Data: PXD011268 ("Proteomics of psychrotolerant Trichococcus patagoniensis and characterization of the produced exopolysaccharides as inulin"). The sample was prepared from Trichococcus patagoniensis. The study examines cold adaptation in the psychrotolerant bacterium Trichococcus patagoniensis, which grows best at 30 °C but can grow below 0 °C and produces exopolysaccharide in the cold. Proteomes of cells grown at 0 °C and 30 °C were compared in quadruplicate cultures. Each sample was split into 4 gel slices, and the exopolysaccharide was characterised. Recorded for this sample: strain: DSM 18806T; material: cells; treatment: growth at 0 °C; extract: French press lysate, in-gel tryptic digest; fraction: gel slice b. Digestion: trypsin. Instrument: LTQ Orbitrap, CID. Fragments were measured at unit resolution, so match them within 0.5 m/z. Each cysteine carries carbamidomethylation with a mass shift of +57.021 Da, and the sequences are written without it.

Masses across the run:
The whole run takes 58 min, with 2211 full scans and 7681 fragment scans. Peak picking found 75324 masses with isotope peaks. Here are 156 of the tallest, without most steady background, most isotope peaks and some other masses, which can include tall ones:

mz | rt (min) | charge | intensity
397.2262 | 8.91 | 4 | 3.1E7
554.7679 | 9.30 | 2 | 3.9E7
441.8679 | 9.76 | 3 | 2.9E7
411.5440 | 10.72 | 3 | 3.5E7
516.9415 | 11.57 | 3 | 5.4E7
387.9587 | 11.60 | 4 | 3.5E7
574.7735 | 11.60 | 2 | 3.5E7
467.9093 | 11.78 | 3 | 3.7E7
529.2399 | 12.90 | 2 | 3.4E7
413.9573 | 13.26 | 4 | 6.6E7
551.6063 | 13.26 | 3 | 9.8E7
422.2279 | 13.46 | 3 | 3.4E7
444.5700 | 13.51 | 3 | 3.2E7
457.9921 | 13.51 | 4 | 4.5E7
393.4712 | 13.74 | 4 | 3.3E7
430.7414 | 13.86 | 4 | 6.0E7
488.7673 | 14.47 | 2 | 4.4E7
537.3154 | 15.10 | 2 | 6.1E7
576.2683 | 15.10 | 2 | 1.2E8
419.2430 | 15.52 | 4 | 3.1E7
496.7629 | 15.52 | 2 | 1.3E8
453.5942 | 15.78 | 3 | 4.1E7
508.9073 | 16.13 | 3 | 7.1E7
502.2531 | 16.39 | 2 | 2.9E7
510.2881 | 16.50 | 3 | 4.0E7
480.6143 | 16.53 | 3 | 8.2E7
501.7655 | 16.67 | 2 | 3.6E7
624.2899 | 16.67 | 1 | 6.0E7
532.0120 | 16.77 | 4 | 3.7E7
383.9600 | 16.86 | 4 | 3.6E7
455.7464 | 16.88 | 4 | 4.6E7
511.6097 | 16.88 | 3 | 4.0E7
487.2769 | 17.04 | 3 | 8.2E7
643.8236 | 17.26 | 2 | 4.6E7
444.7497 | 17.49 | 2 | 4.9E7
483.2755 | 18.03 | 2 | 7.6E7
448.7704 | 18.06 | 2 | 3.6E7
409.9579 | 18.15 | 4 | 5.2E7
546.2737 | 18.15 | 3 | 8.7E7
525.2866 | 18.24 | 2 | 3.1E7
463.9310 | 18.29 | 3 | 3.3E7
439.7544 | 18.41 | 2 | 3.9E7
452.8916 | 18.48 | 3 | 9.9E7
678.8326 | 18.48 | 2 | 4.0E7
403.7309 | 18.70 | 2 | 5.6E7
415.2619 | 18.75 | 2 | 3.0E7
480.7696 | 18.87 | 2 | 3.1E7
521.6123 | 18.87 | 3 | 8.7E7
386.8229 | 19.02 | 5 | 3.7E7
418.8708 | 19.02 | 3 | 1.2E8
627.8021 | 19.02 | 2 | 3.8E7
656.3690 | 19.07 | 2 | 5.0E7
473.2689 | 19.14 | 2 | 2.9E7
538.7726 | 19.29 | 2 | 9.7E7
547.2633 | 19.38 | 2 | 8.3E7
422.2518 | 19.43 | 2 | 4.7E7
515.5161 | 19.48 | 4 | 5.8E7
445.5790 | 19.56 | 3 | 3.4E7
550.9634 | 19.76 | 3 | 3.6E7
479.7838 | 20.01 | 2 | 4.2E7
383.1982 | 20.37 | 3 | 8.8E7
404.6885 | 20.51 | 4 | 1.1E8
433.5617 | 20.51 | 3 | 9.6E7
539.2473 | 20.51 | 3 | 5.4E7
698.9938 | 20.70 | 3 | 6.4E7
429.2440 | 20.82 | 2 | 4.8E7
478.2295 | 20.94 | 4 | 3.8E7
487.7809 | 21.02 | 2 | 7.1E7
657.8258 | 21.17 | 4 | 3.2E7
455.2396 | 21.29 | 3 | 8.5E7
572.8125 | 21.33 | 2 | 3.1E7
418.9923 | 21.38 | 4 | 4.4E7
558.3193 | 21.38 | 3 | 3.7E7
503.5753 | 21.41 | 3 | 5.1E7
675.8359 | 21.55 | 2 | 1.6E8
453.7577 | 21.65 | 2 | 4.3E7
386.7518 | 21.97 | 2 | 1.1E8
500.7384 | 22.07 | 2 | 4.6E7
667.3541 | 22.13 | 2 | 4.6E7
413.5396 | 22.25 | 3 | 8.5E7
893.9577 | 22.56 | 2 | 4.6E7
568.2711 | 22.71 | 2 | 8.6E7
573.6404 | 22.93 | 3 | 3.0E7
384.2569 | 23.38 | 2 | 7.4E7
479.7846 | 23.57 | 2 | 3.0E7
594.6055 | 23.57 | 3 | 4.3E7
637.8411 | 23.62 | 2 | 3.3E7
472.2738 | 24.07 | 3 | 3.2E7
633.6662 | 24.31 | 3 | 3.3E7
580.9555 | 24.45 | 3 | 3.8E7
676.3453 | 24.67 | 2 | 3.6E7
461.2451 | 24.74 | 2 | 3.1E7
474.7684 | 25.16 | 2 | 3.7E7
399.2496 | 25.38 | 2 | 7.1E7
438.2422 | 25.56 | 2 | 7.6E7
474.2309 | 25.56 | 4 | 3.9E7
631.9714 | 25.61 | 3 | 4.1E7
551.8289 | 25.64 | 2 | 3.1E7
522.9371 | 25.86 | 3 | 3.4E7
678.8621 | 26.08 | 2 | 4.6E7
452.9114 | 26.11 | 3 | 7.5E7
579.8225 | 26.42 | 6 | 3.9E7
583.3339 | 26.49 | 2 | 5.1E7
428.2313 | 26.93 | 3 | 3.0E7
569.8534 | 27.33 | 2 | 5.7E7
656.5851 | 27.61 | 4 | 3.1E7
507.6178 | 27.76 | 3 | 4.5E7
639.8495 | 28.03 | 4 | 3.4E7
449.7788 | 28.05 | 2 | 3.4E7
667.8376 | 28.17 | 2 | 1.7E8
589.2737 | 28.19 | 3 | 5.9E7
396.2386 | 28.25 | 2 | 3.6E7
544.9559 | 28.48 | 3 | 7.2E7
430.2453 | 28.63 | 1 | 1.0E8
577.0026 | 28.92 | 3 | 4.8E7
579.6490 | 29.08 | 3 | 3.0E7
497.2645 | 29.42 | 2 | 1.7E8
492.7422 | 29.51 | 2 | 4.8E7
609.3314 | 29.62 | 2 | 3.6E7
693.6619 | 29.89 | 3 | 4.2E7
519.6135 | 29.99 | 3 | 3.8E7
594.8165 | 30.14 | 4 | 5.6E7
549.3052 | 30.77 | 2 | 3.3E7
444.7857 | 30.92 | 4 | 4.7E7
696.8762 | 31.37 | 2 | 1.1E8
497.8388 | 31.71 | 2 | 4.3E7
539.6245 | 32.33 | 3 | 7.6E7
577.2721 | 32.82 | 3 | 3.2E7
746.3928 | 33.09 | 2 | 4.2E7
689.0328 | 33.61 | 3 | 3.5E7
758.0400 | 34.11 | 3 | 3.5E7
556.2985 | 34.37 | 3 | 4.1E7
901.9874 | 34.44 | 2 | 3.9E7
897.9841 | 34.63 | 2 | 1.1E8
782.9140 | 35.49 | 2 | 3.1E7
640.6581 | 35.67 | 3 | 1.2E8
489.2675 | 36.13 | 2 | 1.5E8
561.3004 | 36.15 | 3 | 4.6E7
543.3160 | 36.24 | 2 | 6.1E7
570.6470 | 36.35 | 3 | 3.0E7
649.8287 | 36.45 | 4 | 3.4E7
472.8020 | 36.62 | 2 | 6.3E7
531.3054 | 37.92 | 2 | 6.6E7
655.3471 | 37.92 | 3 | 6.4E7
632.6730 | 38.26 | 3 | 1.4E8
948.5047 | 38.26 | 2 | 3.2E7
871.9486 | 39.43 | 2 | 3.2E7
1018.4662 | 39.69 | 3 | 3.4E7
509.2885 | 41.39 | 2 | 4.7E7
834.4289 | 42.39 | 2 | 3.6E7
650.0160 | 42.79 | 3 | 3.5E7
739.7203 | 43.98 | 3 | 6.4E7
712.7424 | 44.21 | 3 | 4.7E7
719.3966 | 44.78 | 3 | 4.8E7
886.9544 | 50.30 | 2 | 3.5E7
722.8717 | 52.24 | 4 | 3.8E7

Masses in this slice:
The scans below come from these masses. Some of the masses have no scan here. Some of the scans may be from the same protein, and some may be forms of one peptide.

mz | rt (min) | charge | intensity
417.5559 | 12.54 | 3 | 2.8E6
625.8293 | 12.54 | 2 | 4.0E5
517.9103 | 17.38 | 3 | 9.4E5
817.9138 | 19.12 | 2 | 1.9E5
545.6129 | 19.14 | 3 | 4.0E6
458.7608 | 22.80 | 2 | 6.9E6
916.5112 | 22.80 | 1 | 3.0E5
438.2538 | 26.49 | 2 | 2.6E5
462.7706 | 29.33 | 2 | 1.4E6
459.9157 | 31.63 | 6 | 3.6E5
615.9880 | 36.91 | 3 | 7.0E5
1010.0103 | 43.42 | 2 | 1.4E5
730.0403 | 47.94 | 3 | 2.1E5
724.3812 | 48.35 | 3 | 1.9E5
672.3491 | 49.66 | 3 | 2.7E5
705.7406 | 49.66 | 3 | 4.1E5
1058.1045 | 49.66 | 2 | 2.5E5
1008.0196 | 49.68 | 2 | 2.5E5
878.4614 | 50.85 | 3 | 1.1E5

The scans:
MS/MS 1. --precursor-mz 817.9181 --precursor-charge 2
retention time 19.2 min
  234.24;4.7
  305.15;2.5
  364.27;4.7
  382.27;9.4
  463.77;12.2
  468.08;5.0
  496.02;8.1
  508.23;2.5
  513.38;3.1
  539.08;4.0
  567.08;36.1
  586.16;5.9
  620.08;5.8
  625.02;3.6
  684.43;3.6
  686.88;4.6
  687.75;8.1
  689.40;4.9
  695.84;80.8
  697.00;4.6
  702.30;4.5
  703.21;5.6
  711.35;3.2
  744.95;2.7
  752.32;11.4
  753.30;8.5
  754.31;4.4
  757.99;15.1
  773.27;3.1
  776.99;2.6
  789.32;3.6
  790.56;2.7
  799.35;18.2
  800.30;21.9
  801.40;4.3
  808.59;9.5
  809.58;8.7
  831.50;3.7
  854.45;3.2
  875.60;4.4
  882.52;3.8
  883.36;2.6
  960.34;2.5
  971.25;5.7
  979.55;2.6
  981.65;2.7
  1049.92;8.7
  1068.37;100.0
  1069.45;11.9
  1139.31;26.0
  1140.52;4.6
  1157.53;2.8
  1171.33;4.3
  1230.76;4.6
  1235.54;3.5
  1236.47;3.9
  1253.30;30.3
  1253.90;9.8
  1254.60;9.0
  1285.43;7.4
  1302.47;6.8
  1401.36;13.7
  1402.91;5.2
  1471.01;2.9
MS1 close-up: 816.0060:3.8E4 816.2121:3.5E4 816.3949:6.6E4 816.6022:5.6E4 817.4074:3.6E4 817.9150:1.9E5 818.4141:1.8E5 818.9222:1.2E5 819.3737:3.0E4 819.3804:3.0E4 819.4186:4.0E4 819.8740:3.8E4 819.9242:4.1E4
Peptide: MIHNAPYTSSSIVSK
Match probability: 99%
Alternative assignments: none
Interpreted peaks:
382.27	b3
468.08	a4
496.02	b4
539.08	a5
567.08	b5
620.08	y6
695.84	y13(2+)
752.32	y14(2+)
971.25	y9
1068.37	y10
1069.45	y10 isotope
1139.31	y11
1171.33	b11-H2O
1235.54	y12-H2O
1236.47	y12-NH3
1253.30	y12
1285.43	b12-NH3
1302.47	b12
1401.36	b13

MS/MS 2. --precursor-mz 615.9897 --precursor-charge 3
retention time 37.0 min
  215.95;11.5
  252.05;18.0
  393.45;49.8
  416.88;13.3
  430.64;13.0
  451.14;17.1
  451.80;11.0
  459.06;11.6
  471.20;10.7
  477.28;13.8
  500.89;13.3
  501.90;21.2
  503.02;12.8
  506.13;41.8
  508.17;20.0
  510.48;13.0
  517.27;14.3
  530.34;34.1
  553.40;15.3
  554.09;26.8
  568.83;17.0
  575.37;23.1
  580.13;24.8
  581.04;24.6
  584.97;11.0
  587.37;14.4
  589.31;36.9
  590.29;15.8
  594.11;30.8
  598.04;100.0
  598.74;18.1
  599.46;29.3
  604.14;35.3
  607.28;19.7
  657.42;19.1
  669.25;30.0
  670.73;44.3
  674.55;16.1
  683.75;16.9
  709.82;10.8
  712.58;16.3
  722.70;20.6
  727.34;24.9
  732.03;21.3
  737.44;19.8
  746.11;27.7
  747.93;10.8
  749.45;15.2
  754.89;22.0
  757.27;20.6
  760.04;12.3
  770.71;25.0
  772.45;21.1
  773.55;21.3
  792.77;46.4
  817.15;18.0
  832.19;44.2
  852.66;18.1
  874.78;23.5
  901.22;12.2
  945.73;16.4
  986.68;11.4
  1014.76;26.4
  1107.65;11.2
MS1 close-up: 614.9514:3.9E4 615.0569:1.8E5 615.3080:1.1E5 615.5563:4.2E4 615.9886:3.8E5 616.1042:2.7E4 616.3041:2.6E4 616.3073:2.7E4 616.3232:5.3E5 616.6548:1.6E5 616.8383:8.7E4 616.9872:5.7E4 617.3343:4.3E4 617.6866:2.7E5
Peptide: VSKISEEQLYYLMSR
Match probability: 99%
Alternative assignments: none
Interpreted peaks:
393.45	y3
416.88	y6(2+)
451.14	b8(2+)
506.13	y4
508.17	b9(2+)
589.31	b10(2+)
669.25	y5
670.73	b11(2+)
709.82	y11(2+)
727.34	b12(2+)
773.55	b7
792.77	b13(2+)
832.19	y6
1014.76	b9

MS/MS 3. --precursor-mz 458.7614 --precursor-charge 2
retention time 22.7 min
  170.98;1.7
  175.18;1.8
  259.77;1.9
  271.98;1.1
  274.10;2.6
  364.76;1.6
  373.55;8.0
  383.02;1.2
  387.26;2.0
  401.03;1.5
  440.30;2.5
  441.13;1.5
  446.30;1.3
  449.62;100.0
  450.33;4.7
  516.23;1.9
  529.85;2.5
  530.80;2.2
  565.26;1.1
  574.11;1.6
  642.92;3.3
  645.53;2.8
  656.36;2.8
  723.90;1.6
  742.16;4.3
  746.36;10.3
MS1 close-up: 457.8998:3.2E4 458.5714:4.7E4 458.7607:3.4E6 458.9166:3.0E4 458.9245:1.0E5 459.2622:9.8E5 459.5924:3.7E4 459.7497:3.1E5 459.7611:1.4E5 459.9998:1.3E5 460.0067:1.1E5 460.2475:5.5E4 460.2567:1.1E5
Peptide: GLTEEIVR
Match probability: 99%
Alternative assignments: none
Interpreted peaks:
274.10	y2
373.55	y6(2+)
387.26	y3
449.62	p-H2O(2+)
742.16	b7
746.36	y6

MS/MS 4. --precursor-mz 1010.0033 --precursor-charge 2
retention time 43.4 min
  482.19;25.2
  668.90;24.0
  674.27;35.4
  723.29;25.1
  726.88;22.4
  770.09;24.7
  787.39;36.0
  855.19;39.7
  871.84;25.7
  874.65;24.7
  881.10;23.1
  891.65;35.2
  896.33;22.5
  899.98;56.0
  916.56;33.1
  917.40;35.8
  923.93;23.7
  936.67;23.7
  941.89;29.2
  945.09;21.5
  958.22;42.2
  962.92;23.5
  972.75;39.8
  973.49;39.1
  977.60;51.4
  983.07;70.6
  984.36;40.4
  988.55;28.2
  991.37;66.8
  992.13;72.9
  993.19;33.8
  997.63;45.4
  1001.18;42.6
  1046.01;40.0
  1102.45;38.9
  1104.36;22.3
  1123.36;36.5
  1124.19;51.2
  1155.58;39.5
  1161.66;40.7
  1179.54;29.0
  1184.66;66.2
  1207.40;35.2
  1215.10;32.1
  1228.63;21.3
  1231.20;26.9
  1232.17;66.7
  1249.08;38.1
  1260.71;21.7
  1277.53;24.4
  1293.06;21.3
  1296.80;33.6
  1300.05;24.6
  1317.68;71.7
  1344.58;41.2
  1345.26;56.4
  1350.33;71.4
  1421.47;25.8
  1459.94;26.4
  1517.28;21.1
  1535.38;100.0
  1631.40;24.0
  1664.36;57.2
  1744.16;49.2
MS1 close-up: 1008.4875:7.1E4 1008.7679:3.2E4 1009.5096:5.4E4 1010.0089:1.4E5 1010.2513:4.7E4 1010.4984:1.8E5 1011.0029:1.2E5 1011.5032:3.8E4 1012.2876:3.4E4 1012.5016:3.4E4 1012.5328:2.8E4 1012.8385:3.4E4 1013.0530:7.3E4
Peptide: AVALENATM(+15.99)EWIDGNLGAK
Match probability: 99%
Alternative assignments: none
Interpreted peaks:
668.90	b7
770.09	b8
1046.01	b10
1102.45	y10
1231.20	y11-H2O
1232.17	b11
1345.26	b12
1350.33	y12
1421.47	y13
1517.28	b14
1535.38	y14
1631.40	b15
1664.36	y15

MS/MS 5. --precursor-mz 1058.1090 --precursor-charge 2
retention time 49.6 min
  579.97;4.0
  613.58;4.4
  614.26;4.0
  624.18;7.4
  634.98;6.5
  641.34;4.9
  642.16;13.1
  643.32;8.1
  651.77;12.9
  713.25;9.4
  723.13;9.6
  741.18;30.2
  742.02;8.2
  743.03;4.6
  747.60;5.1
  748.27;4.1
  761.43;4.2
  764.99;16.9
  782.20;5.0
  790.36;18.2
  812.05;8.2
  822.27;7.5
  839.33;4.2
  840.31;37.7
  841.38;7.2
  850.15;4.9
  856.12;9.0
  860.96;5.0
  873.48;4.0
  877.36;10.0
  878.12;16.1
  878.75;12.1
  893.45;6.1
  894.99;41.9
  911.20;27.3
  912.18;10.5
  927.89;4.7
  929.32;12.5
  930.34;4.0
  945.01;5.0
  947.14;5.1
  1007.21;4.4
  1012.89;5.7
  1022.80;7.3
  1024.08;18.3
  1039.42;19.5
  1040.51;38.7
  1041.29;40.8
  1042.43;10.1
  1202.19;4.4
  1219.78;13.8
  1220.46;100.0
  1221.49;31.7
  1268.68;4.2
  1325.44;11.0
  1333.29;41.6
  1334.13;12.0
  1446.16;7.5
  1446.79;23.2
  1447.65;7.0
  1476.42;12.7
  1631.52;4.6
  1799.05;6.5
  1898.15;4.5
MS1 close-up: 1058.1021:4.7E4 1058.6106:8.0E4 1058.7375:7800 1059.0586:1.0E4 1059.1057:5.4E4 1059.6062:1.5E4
Peptide: IGQANNALLYPGLGFGIVVAK
Match probability: 90%
Alternative assignments: none
Interpreted peaks:
579.97	b6-H2O
641.34	a7
782.20	b8
790.36	y8
873.48	y17(2+)
877.36	b9-H2O
878.12	b9-NH3
1040.51	b10-H2O or y11-NH3
1041.29	b10-NH3
1042.43	b10-NH3 isotope
1220.46	y12
1221.49	y12 isotope
1325.44	b13
1333.29	y13
1334.13	y13 isotope
1446.79	y14
1447.65	y14 isotope

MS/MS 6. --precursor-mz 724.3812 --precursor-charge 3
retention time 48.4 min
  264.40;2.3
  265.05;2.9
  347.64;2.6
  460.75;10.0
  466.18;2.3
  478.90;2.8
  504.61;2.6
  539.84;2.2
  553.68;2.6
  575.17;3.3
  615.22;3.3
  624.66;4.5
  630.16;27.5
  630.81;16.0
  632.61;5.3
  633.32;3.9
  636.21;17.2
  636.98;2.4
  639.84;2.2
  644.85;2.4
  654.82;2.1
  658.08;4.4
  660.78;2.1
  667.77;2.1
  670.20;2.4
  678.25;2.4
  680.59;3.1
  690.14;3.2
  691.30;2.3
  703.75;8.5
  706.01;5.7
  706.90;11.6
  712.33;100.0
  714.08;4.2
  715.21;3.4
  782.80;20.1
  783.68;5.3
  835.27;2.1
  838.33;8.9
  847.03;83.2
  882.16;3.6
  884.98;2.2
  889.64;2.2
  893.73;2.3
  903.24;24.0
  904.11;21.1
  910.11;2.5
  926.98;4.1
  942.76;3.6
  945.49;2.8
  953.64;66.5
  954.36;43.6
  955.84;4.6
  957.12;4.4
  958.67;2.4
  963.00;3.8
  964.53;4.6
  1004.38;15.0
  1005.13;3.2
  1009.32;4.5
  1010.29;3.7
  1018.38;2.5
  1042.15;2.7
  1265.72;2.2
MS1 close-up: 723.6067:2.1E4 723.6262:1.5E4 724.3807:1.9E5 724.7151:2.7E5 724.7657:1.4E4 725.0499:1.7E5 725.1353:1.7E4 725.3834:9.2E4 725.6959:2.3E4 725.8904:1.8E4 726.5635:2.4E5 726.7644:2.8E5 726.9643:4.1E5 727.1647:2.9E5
Peptide: YTTIQNWSANVYNLVTKR
Match probability: 90%
Alternative assignments: none
Interpreted peaks:
265.05	b2
639.84	b11(2+)
712.33	b12-H2O(2+)
782.80	y13(2+)
838.33	y14-H2O(2+) or y14-NH3(2+)
847.03	y14(2+)
903.24	y15(2+)
953.64	y16(2+)
1004.38	y17(2+)

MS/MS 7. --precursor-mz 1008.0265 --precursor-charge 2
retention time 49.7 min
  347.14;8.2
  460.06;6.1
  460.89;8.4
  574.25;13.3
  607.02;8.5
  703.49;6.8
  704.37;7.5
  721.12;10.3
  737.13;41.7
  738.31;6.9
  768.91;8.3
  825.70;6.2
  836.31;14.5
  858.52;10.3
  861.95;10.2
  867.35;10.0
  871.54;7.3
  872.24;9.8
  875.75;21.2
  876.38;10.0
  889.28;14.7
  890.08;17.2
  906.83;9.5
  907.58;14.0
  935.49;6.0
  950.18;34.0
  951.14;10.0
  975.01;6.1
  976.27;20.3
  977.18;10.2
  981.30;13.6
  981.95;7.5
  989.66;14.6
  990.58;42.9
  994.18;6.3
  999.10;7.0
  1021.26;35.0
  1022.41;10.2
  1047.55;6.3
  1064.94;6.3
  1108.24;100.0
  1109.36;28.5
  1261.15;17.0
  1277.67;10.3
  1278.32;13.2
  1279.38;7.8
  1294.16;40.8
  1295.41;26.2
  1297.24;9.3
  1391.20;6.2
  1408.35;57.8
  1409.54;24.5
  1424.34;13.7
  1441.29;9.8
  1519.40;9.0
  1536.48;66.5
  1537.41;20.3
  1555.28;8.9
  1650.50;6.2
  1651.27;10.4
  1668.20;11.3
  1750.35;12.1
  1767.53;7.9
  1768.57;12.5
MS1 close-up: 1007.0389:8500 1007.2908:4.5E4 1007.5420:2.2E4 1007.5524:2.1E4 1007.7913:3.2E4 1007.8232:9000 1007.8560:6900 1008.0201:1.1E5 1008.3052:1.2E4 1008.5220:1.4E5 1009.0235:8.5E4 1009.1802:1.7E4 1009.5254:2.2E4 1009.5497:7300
Peptide: YTTIQNWSANVYNLVTK
Match probability: 99%
Alternative assignments: none
Interpreted peaks:
347.14	y3
460.06	y4
460.89	b4-H2O
574.25	y5
607.02	b5
721.12	b6
737.13	y6
738.31	y6 isotope
768.91	y13(2+)
836.31	y7
875.75	y15(2+)
889.28	b7-H2O
890.08	b7-NH3
950.18	y8
951.14	y8 isotope
976.27	b8-H2O
994.18	b8
1021.26	y9
1022.41	y9 isotope
1108.24	y10
1109.36	y10 isotope
1278.32	b11
1279.38	b11 isotope
1408.35	y12
1409.54	y12 isotope
1424.34	b12-NH3
1441.29	b12
1519.40	y13-NH3
1536.48	y13
1555.28	b13
1650.50	b14-H2O
1767.53	b15

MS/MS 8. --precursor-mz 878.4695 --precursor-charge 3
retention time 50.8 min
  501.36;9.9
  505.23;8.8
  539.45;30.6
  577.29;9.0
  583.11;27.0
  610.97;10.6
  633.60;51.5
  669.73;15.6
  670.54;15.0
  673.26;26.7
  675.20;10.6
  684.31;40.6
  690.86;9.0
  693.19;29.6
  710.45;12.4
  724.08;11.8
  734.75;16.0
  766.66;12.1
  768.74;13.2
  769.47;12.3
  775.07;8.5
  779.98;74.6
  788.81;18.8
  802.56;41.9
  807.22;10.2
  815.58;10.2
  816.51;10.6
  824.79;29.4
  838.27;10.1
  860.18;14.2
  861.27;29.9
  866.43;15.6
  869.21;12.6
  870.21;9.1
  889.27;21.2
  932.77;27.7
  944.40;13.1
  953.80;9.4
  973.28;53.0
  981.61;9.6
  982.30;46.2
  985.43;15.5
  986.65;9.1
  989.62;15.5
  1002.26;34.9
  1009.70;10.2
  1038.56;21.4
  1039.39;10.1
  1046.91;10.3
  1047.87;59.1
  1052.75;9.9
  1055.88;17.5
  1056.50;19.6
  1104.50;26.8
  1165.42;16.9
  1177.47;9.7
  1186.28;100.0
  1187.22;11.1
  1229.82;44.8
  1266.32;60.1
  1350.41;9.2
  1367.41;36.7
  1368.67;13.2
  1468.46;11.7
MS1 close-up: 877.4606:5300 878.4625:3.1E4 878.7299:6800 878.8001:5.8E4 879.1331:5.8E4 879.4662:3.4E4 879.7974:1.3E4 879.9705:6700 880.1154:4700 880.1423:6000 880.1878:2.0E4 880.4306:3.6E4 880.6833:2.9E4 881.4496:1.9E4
Peptide: HVTELLPVIYTPTIADTVMNYSR
Match probability: 99%
Alternative assignments: none
Interpreted peaks:
583.11	b10(2+)
633.60	b11(2+)
673.26	b12-H2O(2+)
675.20	b6-H2O or y12-H2O(2+)
684.31	y12(2+)
693.19	b6
734.75	y13(2+)
824.79	b15(2+)
889.27	b8
932.77	b17(2+)
973.28	b18-H2O(2+)
982.30	b18(2+)
1002.26	b9
1047.87	b19(2+)
1165.42	b10
1177.47	b21-H2O(2+)
1186.28	b21(2+)
1229.82	b22(2+)
1266.32	b11
1367.41	y12
1468.46	y13

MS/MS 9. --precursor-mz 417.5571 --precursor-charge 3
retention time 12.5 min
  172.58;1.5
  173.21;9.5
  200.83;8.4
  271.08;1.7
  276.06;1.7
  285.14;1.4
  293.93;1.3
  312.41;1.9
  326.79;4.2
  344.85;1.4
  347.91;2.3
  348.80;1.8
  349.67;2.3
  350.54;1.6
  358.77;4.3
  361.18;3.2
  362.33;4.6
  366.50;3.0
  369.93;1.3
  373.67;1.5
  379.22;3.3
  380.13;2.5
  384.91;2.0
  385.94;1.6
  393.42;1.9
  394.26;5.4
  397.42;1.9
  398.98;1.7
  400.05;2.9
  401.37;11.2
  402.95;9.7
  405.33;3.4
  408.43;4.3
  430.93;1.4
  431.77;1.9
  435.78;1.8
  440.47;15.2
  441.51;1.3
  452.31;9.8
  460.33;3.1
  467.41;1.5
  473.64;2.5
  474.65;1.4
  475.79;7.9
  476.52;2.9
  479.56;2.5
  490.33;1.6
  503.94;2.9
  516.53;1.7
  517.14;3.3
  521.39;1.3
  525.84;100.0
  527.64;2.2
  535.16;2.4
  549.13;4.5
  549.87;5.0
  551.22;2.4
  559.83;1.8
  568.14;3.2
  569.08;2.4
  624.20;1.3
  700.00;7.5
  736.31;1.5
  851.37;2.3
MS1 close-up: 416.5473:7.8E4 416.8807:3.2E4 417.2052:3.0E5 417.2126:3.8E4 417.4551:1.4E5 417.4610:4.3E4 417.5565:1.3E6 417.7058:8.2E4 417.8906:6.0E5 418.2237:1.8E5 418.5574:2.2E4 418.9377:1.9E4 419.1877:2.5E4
Peptide: SIAKDGGAVNYR
Match probability: 99%
Alternative assignments: none
Interpreted peaks:
200.83	b2
452.31	y3
525.84	y10(2+)
551.22	y4
851.37	y8

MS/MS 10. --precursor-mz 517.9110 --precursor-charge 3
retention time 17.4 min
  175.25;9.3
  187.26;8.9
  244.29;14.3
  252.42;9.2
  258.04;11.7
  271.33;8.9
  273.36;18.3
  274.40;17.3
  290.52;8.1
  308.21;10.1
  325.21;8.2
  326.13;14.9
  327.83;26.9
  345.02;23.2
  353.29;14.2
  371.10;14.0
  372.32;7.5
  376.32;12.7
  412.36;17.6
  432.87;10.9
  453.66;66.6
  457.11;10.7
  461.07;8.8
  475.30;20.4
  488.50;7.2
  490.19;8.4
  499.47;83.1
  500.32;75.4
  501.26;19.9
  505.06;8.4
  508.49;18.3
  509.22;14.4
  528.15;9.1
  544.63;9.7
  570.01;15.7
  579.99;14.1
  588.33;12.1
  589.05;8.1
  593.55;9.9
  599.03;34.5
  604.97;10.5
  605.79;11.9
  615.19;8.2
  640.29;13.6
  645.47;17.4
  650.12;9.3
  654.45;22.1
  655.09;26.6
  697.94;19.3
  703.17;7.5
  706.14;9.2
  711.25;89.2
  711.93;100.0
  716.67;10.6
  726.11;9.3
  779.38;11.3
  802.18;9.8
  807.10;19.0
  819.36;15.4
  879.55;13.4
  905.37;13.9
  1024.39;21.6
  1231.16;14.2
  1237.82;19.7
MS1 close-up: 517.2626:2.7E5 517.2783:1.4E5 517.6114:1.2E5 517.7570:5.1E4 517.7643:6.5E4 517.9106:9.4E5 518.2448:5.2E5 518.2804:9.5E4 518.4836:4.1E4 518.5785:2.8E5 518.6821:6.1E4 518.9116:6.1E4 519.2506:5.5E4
Peptide: unassigned

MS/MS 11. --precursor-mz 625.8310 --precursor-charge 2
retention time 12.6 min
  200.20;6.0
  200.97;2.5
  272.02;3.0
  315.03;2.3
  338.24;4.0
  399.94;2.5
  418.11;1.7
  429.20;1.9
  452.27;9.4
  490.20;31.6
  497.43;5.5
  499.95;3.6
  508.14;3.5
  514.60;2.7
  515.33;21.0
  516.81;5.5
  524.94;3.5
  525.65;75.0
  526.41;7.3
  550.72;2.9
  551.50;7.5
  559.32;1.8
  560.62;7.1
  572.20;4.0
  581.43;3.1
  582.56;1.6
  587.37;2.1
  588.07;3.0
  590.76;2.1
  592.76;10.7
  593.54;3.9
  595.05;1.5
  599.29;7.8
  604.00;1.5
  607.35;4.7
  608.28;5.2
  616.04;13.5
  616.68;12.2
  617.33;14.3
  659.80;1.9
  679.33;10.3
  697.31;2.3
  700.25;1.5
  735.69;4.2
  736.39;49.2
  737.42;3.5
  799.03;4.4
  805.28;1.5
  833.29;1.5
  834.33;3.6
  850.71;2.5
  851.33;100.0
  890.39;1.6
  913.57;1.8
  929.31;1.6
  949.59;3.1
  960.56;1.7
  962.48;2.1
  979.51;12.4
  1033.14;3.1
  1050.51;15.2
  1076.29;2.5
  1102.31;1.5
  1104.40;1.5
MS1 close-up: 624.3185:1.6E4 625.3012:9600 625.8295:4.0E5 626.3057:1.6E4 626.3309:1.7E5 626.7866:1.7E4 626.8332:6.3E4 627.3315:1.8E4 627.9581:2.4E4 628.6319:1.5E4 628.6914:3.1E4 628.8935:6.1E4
Same neutral mass as scan 9, at another charge and at about the same time. Recurring here: scan 9's y3, y8 and y10(2+).
Peptide: SIAKDGGAVNYR
Match probability: 99%
Alternative assignments: none
Interpreted peaks:
338.24	y2
452.27	y3
490.20	y9(2+)
497.43	b5-H2O
515.33	b5
525.65	y10(2+)
572.20	b6
616.68	p-H2O(2+)
679.33	y6
736.39	y7
737.42	y7 isotope
834.33	y8-NH3
851.33	y8
962.48	y9-NH3
979.51	y9
1050.51	y10

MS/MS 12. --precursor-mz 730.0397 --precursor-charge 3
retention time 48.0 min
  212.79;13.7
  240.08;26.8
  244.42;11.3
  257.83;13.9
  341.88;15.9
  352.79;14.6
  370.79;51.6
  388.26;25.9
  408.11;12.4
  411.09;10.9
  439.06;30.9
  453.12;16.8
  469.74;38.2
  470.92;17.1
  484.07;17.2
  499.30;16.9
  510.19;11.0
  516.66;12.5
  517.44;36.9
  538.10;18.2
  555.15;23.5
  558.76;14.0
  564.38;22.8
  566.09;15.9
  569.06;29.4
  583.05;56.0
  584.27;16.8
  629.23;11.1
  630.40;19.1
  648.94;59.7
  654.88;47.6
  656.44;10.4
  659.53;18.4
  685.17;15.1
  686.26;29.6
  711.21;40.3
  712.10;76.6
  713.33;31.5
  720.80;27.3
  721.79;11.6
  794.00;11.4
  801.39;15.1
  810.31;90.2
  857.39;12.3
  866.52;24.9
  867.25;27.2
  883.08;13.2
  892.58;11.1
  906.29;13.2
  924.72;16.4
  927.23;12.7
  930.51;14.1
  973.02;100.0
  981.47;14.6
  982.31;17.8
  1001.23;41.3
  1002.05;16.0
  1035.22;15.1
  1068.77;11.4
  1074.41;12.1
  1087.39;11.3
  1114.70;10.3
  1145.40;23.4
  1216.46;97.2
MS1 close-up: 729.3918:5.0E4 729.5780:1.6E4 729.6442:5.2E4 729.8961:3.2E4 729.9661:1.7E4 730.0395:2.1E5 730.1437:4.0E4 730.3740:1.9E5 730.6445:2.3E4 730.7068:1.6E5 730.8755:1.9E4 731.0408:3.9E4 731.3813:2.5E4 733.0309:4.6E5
Peptide: WGPDLSTLKFDEITYFQK
Match probability: 99%
Alternative assignments: none
Interpreted peaks:
564.38	b10-H2O(2+)
569.06	b5
648.94	y16(3+)
686.26	y5
810.31	y13(2+)
867.25	y14(2+)
924.72	y15(2+)
973.02	y16(2+)
1001.23	y17(2+)
1145.40	b10

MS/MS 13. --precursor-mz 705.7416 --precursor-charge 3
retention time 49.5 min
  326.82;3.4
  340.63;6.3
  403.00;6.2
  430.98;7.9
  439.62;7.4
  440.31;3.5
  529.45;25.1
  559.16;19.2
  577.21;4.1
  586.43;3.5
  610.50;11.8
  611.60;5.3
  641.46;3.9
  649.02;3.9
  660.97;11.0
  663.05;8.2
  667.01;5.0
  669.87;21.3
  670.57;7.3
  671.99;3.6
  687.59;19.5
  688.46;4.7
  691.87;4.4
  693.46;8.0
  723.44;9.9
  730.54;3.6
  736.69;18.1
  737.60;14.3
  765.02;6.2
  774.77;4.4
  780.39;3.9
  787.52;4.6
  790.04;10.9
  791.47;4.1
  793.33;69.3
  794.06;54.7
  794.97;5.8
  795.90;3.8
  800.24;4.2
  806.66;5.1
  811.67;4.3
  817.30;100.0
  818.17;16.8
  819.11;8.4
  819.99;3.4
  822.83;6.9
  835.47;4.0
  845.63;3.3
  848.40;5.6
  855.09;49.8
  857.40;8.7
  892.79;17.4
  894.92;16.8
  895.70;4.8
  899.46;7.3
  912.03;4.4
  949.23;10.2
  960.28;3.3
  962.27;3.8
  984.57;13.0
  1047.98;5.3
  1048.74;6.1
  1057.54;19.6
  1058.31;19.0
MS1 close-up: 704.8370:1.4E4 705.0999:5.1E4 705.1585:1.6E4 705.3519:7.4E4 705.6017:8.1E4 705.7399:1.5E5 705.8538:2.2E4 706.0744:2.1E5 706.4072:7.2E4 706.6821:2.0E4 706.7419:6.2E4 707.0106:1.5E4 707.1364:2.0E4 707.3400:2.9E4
Peptide: IGQANNALLYPGLGFGIVVAK
Match probability: 90%
Alternative assignments: none
Interpreted peaks:
663.05	b13(2+)
691.87	b14(2+)
794.06	b16(2+)
949.23	b19(2+)
1057.54	y11

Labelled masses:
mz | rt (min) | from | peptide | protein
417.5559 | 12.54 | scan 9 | SIAKDGGAVNYR | Iron-regulated ABC transporter membrane component SufB (A0A2T5IIW4)
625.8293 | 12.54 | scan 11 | SIAKDGGAVNYR | Iron-regulated ABC transporter membrane component SufB (A0A2T5IIW4)
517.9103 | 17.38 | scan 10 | unknown | -
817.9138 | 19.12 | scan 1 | MIHNAPYTSSSIVSK | Iron-regulated ABC transporter membrane component SufB (A0A2T5IIW4)
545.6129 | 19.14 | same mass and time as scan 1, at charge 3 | MIHNAPYTSSSIVSK | Iron-regulated ABC transporter membrane component SufB (A0A2T5IIW4)
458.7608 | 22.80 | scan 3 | GLTEEIVR | Iron-regulated ABC transporter membrane component SufB (A0A2T5IIW4)
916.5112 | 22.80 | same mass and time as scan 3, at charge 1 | GLTEEIVR | Iron-regulated ABC transporter membrane component SufB (A0A2T5IIW4)
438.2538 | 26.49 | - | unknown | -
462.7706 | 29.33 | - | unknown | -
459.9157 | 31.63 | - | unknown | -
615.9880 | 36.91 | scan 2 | VSKISEEQLYYLMSR | Iron-regulated ABC transporter membrane component SufB (A0A2T5IIW4)
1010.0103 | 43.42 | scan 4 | AVALENATM(+15.99)EWIDGNLGAK | Iron-regulated ABC transporter membrane component SufB (A0A2T5IIW4)
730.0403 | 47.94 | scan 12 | WGPDLSTLKFDEITYFQK | Iron-regulated ABC transporter membrane component SufB (A0A2T5IIW4)
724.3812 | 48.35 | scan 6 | YTTIQNWSANVYNLVTKR | Iron-regulated ABC transporter membrane component SufB (A0A2T5IIW4)
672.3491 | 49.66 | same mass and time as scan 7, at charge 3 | YTTIQNWSANVYNLVTK | Iron-regulated ABC transporter membrane component SufB (A0A2T5IIW4)
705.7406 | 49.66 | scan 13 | IGQANNALLYPGLGFGIVVAK | Malate dehydrogenase (Oxaloacetate-decarboxylating) (A0A2T5I980)
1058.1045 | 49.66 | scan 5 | IGQANNALLYPGLGFGIVVAK | Malate dehydrogenase (Oxaloacetate-decarboxylating) (A0A2T5I980)
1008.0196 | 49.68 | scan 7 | YTTIQNWSANVYNLVTK | Iron-regulated ABC transporter membrane component SufB (A0A2T5IIW4)
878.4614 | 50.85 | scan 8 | HVTELLPVIYTPTIADTVMNYSR | Malate dehydrogenase (Oxaloacetate-decarboxylating) (A0A2T5I980)

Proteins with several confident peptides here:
- Scans 1, 2, 3, 4, 6, 7, 9, 11 and 12: 8 peptides of Iron-regulated ABC transporter membrane component SufB (C8U37_11210, A0A2T5IIW4). These scans cover residues 27-34, 65-82, 257-293, 330-356 and 406-420 of its 464 residues.
- Scans 5, 8 and 13: 2 peptides of Malate dehydrogenase (Oxaloacetate-decarboxylating) (C8U37_1296, A0A2T5I980). These scans cover residues 84-106 and 446-466 of its 543 residues.